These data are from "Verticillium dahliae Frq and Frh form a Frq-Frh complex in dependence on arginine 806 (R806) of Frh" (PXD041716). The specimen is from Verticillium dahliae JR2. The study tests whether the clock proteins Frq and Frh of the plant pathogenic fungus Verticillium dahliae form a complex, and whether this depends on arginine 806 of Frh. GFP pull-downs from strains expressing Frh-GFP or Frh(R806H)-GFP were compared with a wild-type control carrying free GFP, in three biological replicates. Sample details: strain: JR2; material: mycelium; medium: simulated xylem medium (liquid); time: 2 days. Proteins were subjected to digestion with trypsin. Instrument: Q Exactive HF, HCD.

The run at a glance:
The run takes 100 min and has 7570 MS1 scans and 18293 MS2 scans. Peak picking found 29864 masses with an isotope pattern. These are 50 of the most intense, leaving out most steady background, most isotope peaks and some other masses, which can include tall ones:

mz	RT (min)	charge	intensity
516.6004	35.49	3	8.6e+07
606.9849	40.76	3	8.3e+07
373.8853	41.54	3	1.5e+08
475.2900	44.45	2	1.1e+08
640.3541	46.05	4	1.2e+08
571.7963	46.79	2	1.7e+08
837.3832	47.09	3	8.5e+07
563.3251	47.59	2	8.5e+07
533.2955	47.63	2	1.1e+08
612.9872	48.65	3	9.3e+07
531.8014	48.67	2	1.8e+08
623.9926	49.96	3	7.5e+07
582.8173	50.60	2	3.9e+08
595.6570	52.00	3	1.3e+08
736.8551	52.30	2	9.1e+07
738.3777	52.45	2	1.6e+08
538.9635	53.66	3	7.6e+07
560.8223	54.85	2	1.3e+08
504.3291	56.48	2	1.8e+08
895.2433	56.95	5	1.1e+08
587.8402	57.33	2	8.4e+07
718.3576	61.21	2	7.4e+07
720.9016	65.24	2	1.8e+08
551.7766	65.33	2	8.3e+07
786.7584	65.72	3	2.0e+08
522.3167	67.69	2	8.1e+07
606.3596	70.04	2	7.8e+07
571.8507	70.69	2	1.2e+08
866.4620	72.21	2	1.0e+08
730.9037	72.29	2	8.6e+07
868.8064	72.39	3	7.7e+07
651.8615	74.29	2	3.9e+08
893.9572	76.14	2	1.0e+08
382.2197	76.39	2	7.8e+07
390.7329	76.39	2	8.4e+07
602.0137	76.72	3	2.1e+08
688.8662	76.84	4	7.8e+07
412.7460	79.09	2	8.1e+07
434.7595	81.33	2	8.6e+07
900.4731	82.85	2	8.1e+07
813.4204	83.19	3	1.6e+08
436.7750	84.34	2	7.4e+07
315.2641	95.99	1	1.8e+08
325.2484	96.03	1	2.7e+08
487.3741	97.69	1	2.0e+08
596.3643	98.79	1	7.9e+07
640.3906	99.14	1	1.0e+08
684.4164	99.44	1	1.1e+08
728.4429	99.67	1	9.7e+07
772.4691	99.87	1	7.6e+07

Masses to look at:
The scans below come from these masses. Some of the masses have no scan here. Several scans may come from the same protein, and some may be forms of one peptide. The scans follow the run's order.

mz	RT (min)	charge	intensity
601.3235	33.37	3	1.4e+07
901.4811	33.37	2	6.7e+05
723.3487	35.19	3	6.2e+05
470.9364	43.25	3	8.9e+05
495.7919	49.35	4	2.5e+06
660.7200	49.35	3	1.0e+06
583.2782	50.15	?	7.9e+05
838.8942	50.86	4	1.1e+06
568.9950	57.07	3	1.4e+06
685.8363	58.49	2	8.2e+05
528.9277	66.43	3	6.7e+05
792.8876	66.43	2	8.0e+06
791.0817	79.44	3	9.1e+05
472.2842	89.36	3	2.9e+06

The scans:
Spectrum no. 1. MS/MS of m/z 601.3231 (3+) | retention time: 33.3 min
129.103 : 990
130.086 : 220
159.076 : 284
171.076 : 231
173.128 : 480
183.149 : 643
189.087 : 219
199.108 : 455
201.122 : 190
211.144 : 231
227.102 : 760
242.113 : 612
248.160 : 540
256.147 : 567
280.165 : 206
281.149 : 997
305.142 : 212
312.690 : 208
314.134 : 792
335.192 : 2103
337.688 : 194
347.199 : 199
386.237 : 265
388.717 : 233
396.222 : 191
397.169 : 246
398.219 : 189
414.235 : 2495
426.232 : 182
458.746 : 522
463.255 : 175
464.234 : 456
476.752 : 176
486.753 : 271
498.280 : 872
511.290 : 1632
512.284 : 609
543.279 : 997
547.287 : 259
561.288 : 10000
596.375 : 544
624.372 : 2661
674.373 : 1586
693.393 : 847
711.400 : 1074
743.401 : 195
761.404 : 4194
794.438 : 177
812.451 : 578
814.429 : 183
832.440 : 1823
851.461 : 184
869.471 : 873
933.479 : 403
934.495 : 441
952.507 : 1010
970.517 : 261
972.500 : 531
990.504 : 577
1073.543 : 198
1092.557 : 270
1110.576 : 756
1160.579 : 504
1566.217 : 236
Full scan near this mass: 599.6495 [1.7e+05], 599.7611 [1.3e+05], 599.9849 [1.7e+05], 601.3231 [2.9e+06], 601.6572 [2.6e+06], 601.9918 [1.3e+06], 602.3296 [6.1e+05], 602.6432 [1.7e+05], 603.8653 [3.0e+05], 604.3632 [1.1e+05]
Matched peaks: 248.160 y(2)+ +TK, 335.192 y(3)+ +S, 464.234 y(4)+ +E, 561.288 y(5)+ +P, 281.149 y(5)++, 674.373 y(6)+ +L, 337.688 y(6)++, 761.404 y(7)+ +S, 832.440 y(8)+ +A, 933.479 y(9)+ +T, 990.504 y(10)+ +G, 414.235 b(4)+, 511.290 b(5)+ +P, 256.147 b(5)++, 624.372 b(6)+ +I, 312.690 b(6)++, 711.400 b(7)+ +S, 812.451 b(8)+ +T, 869.471 b(9)+ +G, 970.517 b(10)+ +T, 129.103 y(1)-H2O+, 130.086 y(1)-NH3+, 543.279 y(5)-H2O+, 743.401 y(7)-H2O+, 814.429 y(8)-H2O+, 972.500 y(10)-H2O+, 486.753 y(10)-H2O++, 1073.543 y(11)-H2O+, 1160.579 y(12)-H2O+, 396.222 b(4)-H2O+, 199.108 b(4)-NH3++, 693.393 b(7)-H2O+, 347.199 b(7)-H2O++, 794.438 b(8)-H2O+, 398.219 b(8)-NH3++, 851.461 b(9)-H2O+, 426.232 b(9)-H2O++, 952.507 b(10)-H2O+, 476.752 b(10)-H2O++, 512.284 b(11)-H2O++, 1110.576 b(12)-H2O+, 386.237 a(4)+, 596.375 a(6)+, 159.076 internal-TG, 171.076 internal-ST-H2O, 173.128 internal-IS-CO, 183.149 internal-LP-CO, 189.087 internal-ST, 201.122 internal-IS, 211.144 internal-LP, 227.102 internal-PE, 314.134 internal-PES
Best candidate: KGDLPISTGTASLPESTK 99%
Protein: Heat shock protein Hsp88 (BJF96_g2480, A0A2J8CB36)

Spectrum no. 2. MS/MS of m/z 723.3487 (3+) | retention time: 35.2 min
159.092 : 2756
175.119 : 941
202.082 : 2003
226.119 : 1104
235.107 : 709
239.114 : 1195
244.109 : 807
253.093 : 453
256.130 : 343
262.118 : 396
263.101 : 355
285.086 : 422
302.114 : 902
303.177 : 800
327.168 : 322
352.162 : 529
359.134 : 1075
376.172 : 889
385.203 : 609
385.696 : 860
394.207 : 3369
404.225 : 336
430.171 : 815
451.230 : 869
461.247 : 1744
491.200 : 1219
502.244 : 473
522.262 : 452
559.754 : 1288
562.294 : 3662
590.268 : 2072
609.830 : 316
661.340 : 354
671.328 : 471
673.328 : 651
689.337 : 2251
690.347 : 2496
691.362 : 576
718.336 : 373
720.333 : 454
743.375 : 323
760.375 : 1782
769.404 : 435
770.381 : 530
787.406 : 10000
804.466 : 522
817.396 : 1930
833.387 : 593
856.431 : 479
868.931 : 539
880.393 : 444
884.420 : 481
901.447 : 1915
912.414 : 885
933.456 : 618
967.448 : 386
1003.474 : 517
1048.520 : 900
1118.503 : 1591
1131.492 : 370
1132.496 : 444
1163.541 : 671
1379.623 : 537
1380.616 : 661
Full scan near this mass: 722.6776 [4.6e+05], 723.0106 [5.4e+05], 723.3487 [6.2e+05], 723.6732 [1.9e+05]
Matched peaks: 175.119 y(1)+ +R, 303.177 y(3)+ +GA, 404.225 y(4)+ +T, 461.247 y(5)+ +G, 562.294 y(6)+ +T, 690.347 y(7)+ +Q, 787.406 y(8)+ +P, 394.207 y(8)++, 901.447 y(9)+ +N, 451.230 y(9)++, 1048.520 y(10)+ +F, 1163.541 y(11)+ +D, 239.114 b(2)+ +TH, 376.172 b(3)+ +H, 491.200 b(4)+ +D, 590.268 b(5)+ +V, 689.337 b(6)+ +V, 760.375 b(7)+ +A, 817.396 b(8)+ +G, 1003.474 b(9)+ +W, 502.244 b(9)++, 1118.503 b(10)+ +D, 559.754 b(10)++, 1379.623 b(12)+ +FN, 673.328 y(7)-NH3+, 770.381 y(8)-NH3+, 385.203 y(8)-H2O++, 385.696 y(8)-NH3++, 884.420 y(9)-NH3+, 671.328 b(6)-H2O+, 661.340 a(6)+, 226.119 internal-PQ, 235.107 internal-DF-CO, 244.109 internal-GW, 253.093 internal-HD, 262.118 internal-FN, 263.101 internal-DF, 302.114 internal-WD, 327.168 internal-PQT, 352.162 internal-HDV, 359.134 internal-GWD, 430.171 internal-AGWD, 159.092 W immonium, 1380.616 b(12)+ isotope
Best candidate: THHDVVAGWDFNPQTGTGAR with an M+2 precursor 99%
Protein: Orotidine 5'-phosphate decarboxylase (BJF96_g406, A0A2J8CIQ9)

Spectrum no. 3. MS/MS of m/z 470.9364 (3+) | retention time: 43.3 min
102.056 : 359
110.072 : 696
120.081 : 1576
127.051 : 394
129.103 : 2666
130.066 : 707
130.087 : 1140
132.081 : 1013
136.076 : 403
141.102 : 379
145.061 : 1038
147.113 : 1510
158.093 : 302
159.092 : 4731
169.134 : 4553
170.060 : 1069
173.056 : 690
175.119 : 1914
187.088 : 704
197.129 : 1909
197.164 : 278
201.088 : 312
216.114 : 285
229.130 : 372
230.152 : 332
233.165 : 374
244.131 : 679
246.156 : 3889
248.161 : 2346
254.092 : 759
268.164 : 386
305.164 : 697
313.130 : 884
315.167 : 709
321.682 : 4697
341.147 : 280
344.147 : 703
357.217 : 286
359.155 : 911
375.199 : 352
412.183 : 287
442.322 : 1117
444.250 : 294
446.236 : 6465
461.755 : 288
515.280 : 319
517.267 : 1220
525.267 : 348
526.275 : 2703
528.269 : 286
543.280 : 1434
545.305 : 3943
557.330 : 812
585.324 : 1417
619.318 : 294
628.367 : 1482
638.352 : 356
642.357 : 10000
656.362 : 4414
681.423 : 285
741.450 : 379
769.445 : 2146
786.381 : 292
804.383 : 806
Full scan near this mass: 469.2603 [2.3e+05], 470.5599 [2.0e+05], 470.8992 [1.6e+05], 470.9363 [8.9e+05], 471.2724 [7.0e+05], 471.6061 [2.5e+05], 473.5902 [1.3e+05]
Matched peaks: 175.119 y(1)+ +R, 246.156 y(2)+ +A, 375.199 y(3)+ +E, 446.236 y(4)+ +A, 545.305 y(5)+ +V, 642.357 y(6)+ +P, 321.682 y(6)++, 244.131 b(2)+ +KD, 359.155 b(3)+ +D, 585.324 b(5)+ +II, 656.362 b(6)+ +A, 769.445 b(7)+ +L, 158.093 y(1)-NH3+, 229.130 y(2)-NH3+, 341.147 b(3)-H2O+, 638.352 b(6)-H2O+, 557.330 a(5)+, 628.367 a(6)+, 741.450 a(7)+, 169.134 internal-PV-CO, 197.129 internal-PV, 201.088 internal-AE, 268.164 internal-PVA, 344.147 internal-DDI, 102.056 E immonium
Best candidate: KDDIIALPVAEAR 99%
Protein: FAD dependent oxidoreductase domain-containing protein (BJF96_g6759, A0AA44WE45)

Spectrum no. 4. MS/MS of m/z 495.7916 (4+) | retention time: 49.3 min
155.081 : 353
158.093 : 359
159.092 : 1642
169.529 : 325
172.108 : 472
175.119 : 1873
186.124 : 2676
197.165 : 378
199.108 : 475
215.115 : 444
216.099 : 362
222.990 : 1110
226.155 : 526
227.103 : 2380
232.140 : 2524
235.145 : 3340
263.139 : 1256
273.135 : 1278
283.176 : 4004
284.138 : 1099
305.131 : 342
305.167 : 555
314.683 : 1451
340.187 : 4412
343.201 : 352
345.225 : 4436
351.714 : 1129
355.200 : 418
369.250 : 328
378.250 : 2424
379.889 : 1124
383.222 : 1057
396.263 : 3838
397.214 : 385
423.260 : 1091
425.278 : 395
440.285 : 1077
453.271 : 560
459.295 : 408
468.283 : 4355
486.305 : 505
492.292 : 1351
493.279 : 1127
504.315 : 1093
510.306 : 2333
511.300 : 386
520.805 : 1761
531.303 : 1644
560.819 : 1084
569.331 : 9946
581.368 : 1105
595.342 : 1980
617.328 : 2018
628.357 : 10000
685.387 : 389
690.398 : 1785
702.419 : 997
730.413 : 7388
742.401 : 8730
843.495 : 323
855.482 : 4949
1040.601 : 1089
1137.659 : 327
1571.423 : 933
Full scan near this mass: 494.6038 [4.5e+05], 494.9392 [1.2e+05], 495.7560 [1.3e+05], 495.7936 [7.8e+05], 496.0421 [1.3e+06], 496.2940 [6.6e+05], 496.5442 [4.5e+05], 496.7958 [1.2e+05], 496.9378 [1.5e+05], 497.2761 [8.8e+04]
Matched peaks: 175.119 y(1)+ +R, 232.140 y(2)+ +G, 345.225 y(3)+ +I, 531.303 y(4)+ +W, 628.357 y(5)+ +P, 314.683 y(5)++, 742.401 y(6)+ +N, 855.482 y(7)+ +I, 492.292 y(8)++ +K, 1040.601 y(9)+ +G, 520.805 y(9)++, 1137.659 y(10)+ +P, 569.331 y(10)++, 379.889 y(10)+++, 263.139 b(2)+ +YV, 617.328 b(5)+ +KPE, 730.413 b(6)+ +L, 843.495 b(7)+ +L, 158.093 y(1)-NH3+, 215.115 y(2)-NH3+, 560.819 y(10)-NH3++, 235.145 a(2)+, 702.419 a(6)+, 155.081 internal-PG, 186.124 internal-GK, 199.108 internal-PE-CO, 226.155 internal-KP, 227.103 internal-PE, 283.176 internal-PGK, 284.138 internal-PW, 340.187 internal-PEL, 355.200 internal-KPE, 396.263 internal-LPGK, 453.271 internal-PELL, 468.283 internal-KPEL, 510.306 internal-PGKIN, 159.092 W immonium
Best candidate: YVKPELLPGKINPWIGR 99%
Protein: Heat shock protein Hsp88 (BJF96_g2480, A0A2J8CB36)

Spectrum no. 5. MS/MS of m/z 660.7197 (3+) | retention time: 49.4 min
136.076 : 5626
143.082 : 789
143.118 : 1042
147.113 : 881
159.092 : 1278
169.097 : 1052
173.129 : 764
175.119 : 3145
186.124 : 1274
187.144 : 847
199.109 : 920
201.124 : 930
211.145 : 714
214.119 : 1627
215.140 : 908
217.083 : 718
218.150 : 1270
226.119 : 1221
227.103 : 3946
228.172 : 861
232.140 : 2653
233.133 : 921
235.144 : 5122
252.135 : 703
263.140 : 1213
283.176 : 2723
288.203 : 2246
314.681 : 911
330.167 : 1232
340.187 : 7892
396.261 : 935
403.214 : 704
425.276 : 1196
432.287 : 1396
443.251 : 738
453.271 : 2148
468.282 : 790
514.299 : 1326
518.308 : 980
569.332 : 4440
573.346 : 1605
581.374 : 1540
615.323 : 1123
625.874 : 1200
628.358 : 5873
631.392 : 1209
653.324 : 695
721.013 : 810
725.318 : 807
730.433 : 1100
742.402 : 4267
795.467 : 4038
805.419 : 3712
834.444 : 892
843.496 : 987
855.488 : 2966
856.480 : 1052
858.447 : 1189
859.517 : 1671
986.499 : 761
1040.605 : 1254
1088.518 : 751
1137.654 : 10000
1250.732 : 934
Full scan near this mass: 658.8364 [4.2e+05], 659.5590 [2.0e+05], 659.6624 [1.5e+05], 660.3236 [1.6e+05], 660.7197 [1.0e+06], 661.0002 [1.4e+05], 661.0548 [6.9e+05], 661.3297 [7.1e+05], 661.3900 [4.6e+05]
The same neutral mass as scan 4, in a different charge state and at about the same time. Shared peaks include scan 4's y(2)+, y(5)+, y(5)++, y(6)+, y(7)+, y(9)+, y(10)+ and y(10)++.
Matched peaks: 175.119 y(1)+ +R, 232.140 y(2)+ +G, 628.358 y(5)+ +PWI, 314.681 y(5)++, 742.402 y(6)+ +N, 855.488 y(7)+ +I, 1040.605 y(9)+ +GK, 1137.654 y(10)+ +P, 569.332 y(10)++, 1250.732 y(11)+ +L, 625.874 y(11)++, 795.467 y(14)++ +PEL, 859.517 y(15)++ +K, 573.346 y(15)+++, 263.140 b(2)+ +YV, 843.496 b(7)+, 235.144 a(2)+, 186.124 internal-GK, 199.109 internal-PE-CO, 211.145 internal-LP, 227.103 internal-PE, 228.172 internal-VK, 283.176 internal-PGK, 340.187 internal-PEL, 396.261 internal-LPGK, 453.271 internal-PELL, 468.282 internal-KPEL, 136.076 Y immonium, 159.092 W immonium
Best candidate: YVKPELLPGKINPWIGR 99%
Protein: Heat shock protein Hsp88 (BJF96_g2480, A0A2J8CB36)

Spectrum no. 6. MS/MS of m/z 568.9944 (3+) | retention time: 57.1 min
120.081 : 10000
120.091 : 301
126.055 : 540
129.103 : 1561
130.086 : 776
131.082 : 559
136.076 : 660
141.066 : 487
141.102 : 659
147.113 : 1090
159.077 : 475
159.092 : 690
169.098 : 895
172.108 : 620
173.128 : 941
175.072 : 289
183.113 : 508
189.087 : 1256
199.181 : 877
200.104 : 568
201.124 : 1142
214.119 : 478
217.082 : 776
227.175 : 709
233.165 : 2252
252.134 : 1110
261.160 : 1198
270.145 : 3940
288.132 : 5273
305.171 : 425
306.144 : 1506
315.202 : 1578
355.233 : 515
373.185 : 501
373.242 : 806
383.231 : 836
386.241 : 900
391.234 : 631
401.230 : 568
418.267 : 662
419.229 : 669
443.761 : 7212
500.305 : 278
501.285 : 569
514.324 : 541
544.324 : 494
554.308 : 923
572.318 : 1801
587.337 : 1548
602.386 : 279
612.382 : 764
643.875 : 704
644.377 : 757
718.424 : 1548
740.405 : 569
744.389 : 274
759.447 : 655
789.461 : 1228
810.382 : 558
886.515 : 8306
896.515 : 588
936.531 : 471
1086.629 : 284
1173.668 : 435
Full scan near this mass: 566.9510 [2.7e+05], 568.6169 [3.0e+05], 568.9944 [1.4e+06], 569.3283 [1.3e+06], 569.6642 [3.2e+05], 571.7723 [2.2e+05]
Matched peaks: 147.113 y(1)+ +K, 315.202 y(3)+ +PA, 386.241 y(4)+ +A, 718.424 y(7)+ +GFK, 789.461 y(8)+ +A, 886.515 y(9)+ +P, 443.761 y(9)++, 500.305 y(10)++ +L, 1086.629 y(11)+ +S, 1173.668 y(12)+ +S, 587.337 y(12)++, 643.875 y(13)++ +L, 159.077 b(2)+ +GT, 306.144 b(3)+ +F, 419.229 b(4)+ +L, 129.103 y(1)-H2O+, 130.086 y(1)-NH3+, 201.124 y(2)-NH3+, 644.377 y(6)-NH3+, 141.066 b(2)-H2O+, 288.132 b(3)-H2O+, 131.082 a(2)+, 391.234 a(4)+, 141.102 internal-PA-CO, 169.098 internal-PA, 175.072 internal-SS, 199.181 internal-LL-CO, 227.175 internal-LL, 233.165 internal-FL-CO, 261.160 internal-FL, 373.185 internal-PAGF, 501.285 internal-PAGFK, 572.318 internal-PAGFKA, 120.081 F immonium
Best candidate: GTFLLSSLPAGFKAPAK 99%
Protein: DUF431 domain-containing protein (BJF96_g7120, A0A2J8EJ39)

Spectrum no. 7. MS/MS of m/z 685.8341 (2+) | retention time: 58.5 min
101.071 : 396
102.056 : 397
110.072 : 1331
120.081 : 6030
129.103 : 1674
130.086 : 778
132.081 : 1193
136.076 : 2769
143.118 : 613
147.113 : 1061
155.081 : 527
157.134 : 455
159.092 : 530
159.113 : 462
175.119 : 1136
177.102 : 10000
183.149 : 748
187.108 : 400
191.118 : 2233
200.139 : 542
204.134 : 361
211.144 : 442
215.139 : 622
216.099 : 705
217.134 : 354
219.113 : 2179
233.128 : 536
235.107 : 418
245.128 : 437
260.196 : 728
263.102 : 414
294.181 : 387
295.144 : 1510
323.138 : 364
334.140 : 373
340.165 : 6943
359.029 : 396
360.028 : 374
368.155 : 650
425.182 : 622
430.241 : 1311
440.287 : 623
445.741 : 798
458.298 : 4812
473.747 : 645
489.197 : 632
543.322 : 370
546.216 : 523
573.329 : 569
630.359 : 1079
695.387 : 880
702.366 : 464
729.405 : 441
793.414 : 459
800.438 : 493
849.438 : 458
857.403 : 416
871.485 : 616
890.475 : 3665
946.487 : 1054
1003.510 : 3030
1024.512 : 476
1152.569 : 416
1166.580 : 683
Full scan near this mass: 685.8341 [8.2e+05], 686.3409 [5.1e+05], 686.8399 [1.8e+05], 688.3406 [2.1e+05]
Matched peaks: 175.119 y(1)+ +R, 430.241 y(4)+ +PAS, 543.322 y(5)+ +L, 630.359 y(6)+ +S, 793.414 y(7)+ +Y, 890.475 y(8)+ +P, 445.741 y(8)++, 1152.569 y(10)+ +FD, 219.113 b(2)+ +FA, 245.128 y(2)-NH3+, 191.118 a(2)+, 334.140 internal-AFD, 120.081 F immonium, 136.076 Y immonium
Best candidate: FAFDPYSLPASR 90%
Protein: non-specific serine/threonine protein kinase (BJF96_g10249, A0A2J8FH47)

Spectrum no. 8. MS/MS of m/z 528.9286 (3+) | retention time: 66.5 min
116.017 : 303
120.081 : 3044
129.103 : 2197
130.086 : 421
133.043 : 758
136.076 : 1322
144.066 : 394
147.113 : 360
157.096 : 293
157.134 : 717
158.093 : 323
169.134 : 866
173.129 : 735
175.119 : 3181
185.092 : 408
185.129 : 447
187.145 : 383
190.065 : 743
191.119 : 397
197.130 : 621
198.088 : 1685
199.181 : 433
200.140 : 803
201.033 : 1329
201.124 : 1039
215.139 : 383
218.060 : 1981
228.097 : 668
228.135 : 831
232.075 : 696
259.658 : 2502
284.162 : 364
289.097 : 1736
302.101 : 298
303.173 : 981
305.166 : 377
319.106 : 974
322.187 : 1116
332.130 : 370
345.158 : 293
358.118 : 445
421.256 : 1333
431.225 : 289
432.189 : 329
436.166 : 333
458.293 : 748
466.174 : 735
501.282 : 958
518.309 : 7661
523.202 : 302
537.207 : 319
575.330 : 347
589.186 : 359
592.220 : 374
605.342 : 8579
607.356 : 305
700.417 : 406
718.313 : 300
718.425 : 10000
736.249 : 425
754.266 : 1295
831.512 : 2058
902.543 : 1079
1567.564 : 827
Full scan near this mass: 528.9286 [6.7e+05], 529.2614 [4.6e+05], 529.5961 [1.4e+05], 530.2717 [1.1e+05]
Matched peaks: 175.119 y(1)+ +R, 322.187 y(2)+ +F, 421.256 y(3)+ +V, 518.309 y(4)+ +P, 259.658 y(4)++, 605.342 y(5)+ +S, 303.173 y(5)++, 718.425 y(6)+ +L, 831.512 y(7)+ +I, 902.543 y(8)+ +A, 218.060 b(2)+ +GC(+57.02), 289.097 b(3)+ +A, 436.166 b(4)+ +F, 523.202 b(5)+ +S, 754.266 b(7)+ +C(+57.02)A, 158.093 y(1)-NH3+, 501.282 y(4)-NH3+, 700.417 y(6)-H2O+, 736.249 b(7)-H2O+, 190.065 a(2)+, 157.096 internal-SP-CO, 157.134 internal-AI-CO, 169.134 internal-PV-CO, 173.129 internal-LS-CO, 185.092 internal-SP, 185.129 internal-AI, 197.130 internal-PV, 201.124 internal-LS, 232.075 internal-C(+57.02)A, 284.162 internal-SPV, 319.106 internal-SC(+57.02)A, 345.158 internal-C(+57.02)AI, 432.189 internal-SC(+57.02)AI, 466.174 internal-C(+57.02)AFS, 120.081 F immonium, 133.043 C(cam) immonium
Best candidate: GC(+57.02)AFSC(+57.02)AILSPVFR 99%
Protein: Heat shock protein Hsp88 (BJF96_g2480, A0A2J8CB36)

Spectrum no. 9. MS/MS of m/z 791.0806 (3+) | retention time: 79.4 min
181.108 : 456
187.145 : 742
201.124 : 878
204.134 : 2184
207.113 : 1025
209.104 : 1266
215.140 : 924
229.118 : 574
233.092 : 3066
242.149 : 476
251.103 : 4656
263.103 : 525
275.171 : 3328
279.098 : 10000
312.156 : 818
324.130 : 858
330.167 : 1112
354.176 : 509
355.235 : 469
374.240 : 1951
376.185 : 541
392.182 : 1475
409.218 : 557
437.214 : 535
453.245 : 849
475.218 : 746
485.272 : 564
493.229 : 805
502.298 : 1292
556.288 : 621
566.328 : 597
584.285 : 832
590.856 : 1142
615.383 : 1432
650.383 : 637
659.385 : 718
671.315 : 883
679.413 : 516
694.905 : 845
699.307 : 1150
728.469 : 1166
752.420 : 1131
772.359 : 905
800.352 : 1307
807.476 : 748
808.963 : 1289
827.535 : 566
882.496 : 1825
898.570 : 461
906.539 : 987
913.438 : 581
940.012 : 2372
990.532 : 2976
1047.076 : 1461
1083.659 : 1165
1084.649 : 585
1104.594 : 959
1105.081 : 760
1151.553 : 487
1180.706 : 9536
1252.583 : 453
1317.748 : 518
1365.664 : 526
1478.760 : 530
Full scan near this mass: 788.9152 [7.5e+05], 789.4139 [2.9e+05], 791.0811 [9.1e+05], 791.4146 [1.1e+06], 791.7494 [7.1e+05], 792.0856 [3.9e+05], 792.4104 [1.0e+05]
Matched peaks: 204.134 y(2)+ +GK, 275.171 y(3)+ +A, 374.240 y(4)+ +V, 502.298 y(5)+ +Q, 615.383 y(6)+ +L, 728.469 y(7)+ +L, 827.535 y(8)+ +V, 898.570 y(9)+ +A, 1083.659 y(12)+ +GGA, 1180.706 y(13)+ +P, 590.856 y(13)++, 659.385 y(14)++ +H, 694.905 y(15)++ +A, 752.420 y(16)++ +D, 808.963 y(17)++ +L, 882.496 y(18)++ +F, 940.012 y(19)++ +D, 990.532 y(20)++ +T, 1047.076 y(21)++ +L, 1104.594 y(22)++ +D, 279.098 b(2)+ +YD, 392.182 b(3)+ +L, 493.229 b(4)+ +T, 485.272 y(5)-NH3+, 475.218 b(4)-H2O+, 251.103 a(2)+, 181.108 internal-AH-CO, 187.145 internal-LT-CO, 201.124 internal-DL-CO, 209.104 internal-AH, 215.140 internal-LT, 229.118 internal-DL, 242.149 internal-LQ, 263.103 internal-DF, 312.156 internal-DLT-H2O, 324.130 internal-DAH, 330.167 internal-DLT, 354.176 internal-PGGAA, 355.235 internal-LLQ, 376.185 internal-DFL, 437.214 internal-LDAH, 453.245 internal-PGGAAV
Best candidate: YDLTDFLDAHPGGAAVLLQVAGK 99%
Protein: Cytochrome b5 heme-binding domain-containing protein (BJF96_g2658, A0AA44WNV3)

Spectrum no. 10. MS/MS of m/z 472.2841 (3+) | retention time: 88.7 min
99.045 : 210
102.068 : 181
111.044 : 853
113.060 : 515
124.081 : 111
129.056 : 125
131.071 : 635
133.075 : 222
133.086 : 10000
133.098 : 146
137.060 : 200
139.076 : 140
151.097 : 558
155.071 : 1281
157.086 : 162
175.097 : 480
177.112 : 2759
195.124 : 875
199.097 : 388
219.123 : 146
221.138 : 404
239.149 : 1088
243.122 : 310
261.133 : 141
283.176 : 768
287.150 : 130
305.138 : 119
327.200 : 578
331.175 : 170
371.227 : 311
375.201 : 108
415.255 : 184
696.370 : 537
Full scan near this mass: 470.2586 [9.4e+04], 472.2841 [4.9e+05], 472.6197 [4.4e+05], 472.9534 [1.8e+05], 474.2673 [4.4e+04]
Matched peaks: no ion series assigned
Best candidate: unassigned

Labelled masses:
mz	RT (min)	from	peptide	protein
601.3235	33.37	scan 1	KGDLPISTGTASLPESTK	Heat shock protein Hsp88 (A0A2J8CB36)
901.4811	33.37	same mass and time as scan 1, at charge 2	KGDLPISTGTASLPESTK	Heat shock protein Hsp88 (A0A2J8CB36)
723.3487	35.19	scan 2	THHDVVAGWDFNPQTGTGAR with an M+2 precursor	Orotidine 5'-phosphate decarboxylase (A0A2J8CIQ9)
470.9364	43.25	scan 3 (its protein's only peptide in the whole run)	KDDIIALPVAEAR	FAD dependent oxidoreductase domain-containing protein (A0AA44WE45) (rests on one peptide)
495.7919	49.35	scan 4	YVKPELLPGKINPWIGR	Heat shock protein Hsp88 (A0A2J8CB36)
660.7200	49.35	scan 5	YVKPELLPGKINPWIGR	Heat shock protein Hsp88 (A0A2J8CB36)
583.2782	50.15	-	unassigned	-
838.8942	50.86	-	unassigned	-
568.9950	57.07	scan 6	GTFLLSSLPAGFKAPAK	DUF431 domain-containing protein (A0A2J8EJ39)
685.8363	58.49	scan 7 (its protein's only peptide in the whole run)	FAFDPYSLPASR	non-specific serine/threonine protein kinase (A0A2J8FH47) (rests on one peptide)
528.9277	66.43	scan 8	GC(+57.02)AFSC(+57.02)AILSPVFR	Heat shock protein Hsp88 (A0A2J8CB36)
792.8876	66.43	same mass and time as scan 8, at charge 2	GC(+57.02)AFSC(+57.02)AILSPVFR	Heat shock protein Hsp88 (A0A2J8CB36)
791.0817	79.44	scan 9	YDLTDFLDAHPGGAAVLLQVAGK	Cytochrome b5 heme-binding domain-containing protein (A0AA44WNV3)
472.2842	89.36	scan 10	unassigned	-

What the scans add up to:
- Scans 1, 4, 5 and 8: 3 peptides of Heat shock protein Hsp88 (BJF96_g2480, A0A2J8CB36). These scans cover residues 373-386, 446-462 and 544-561 of its 719 residues.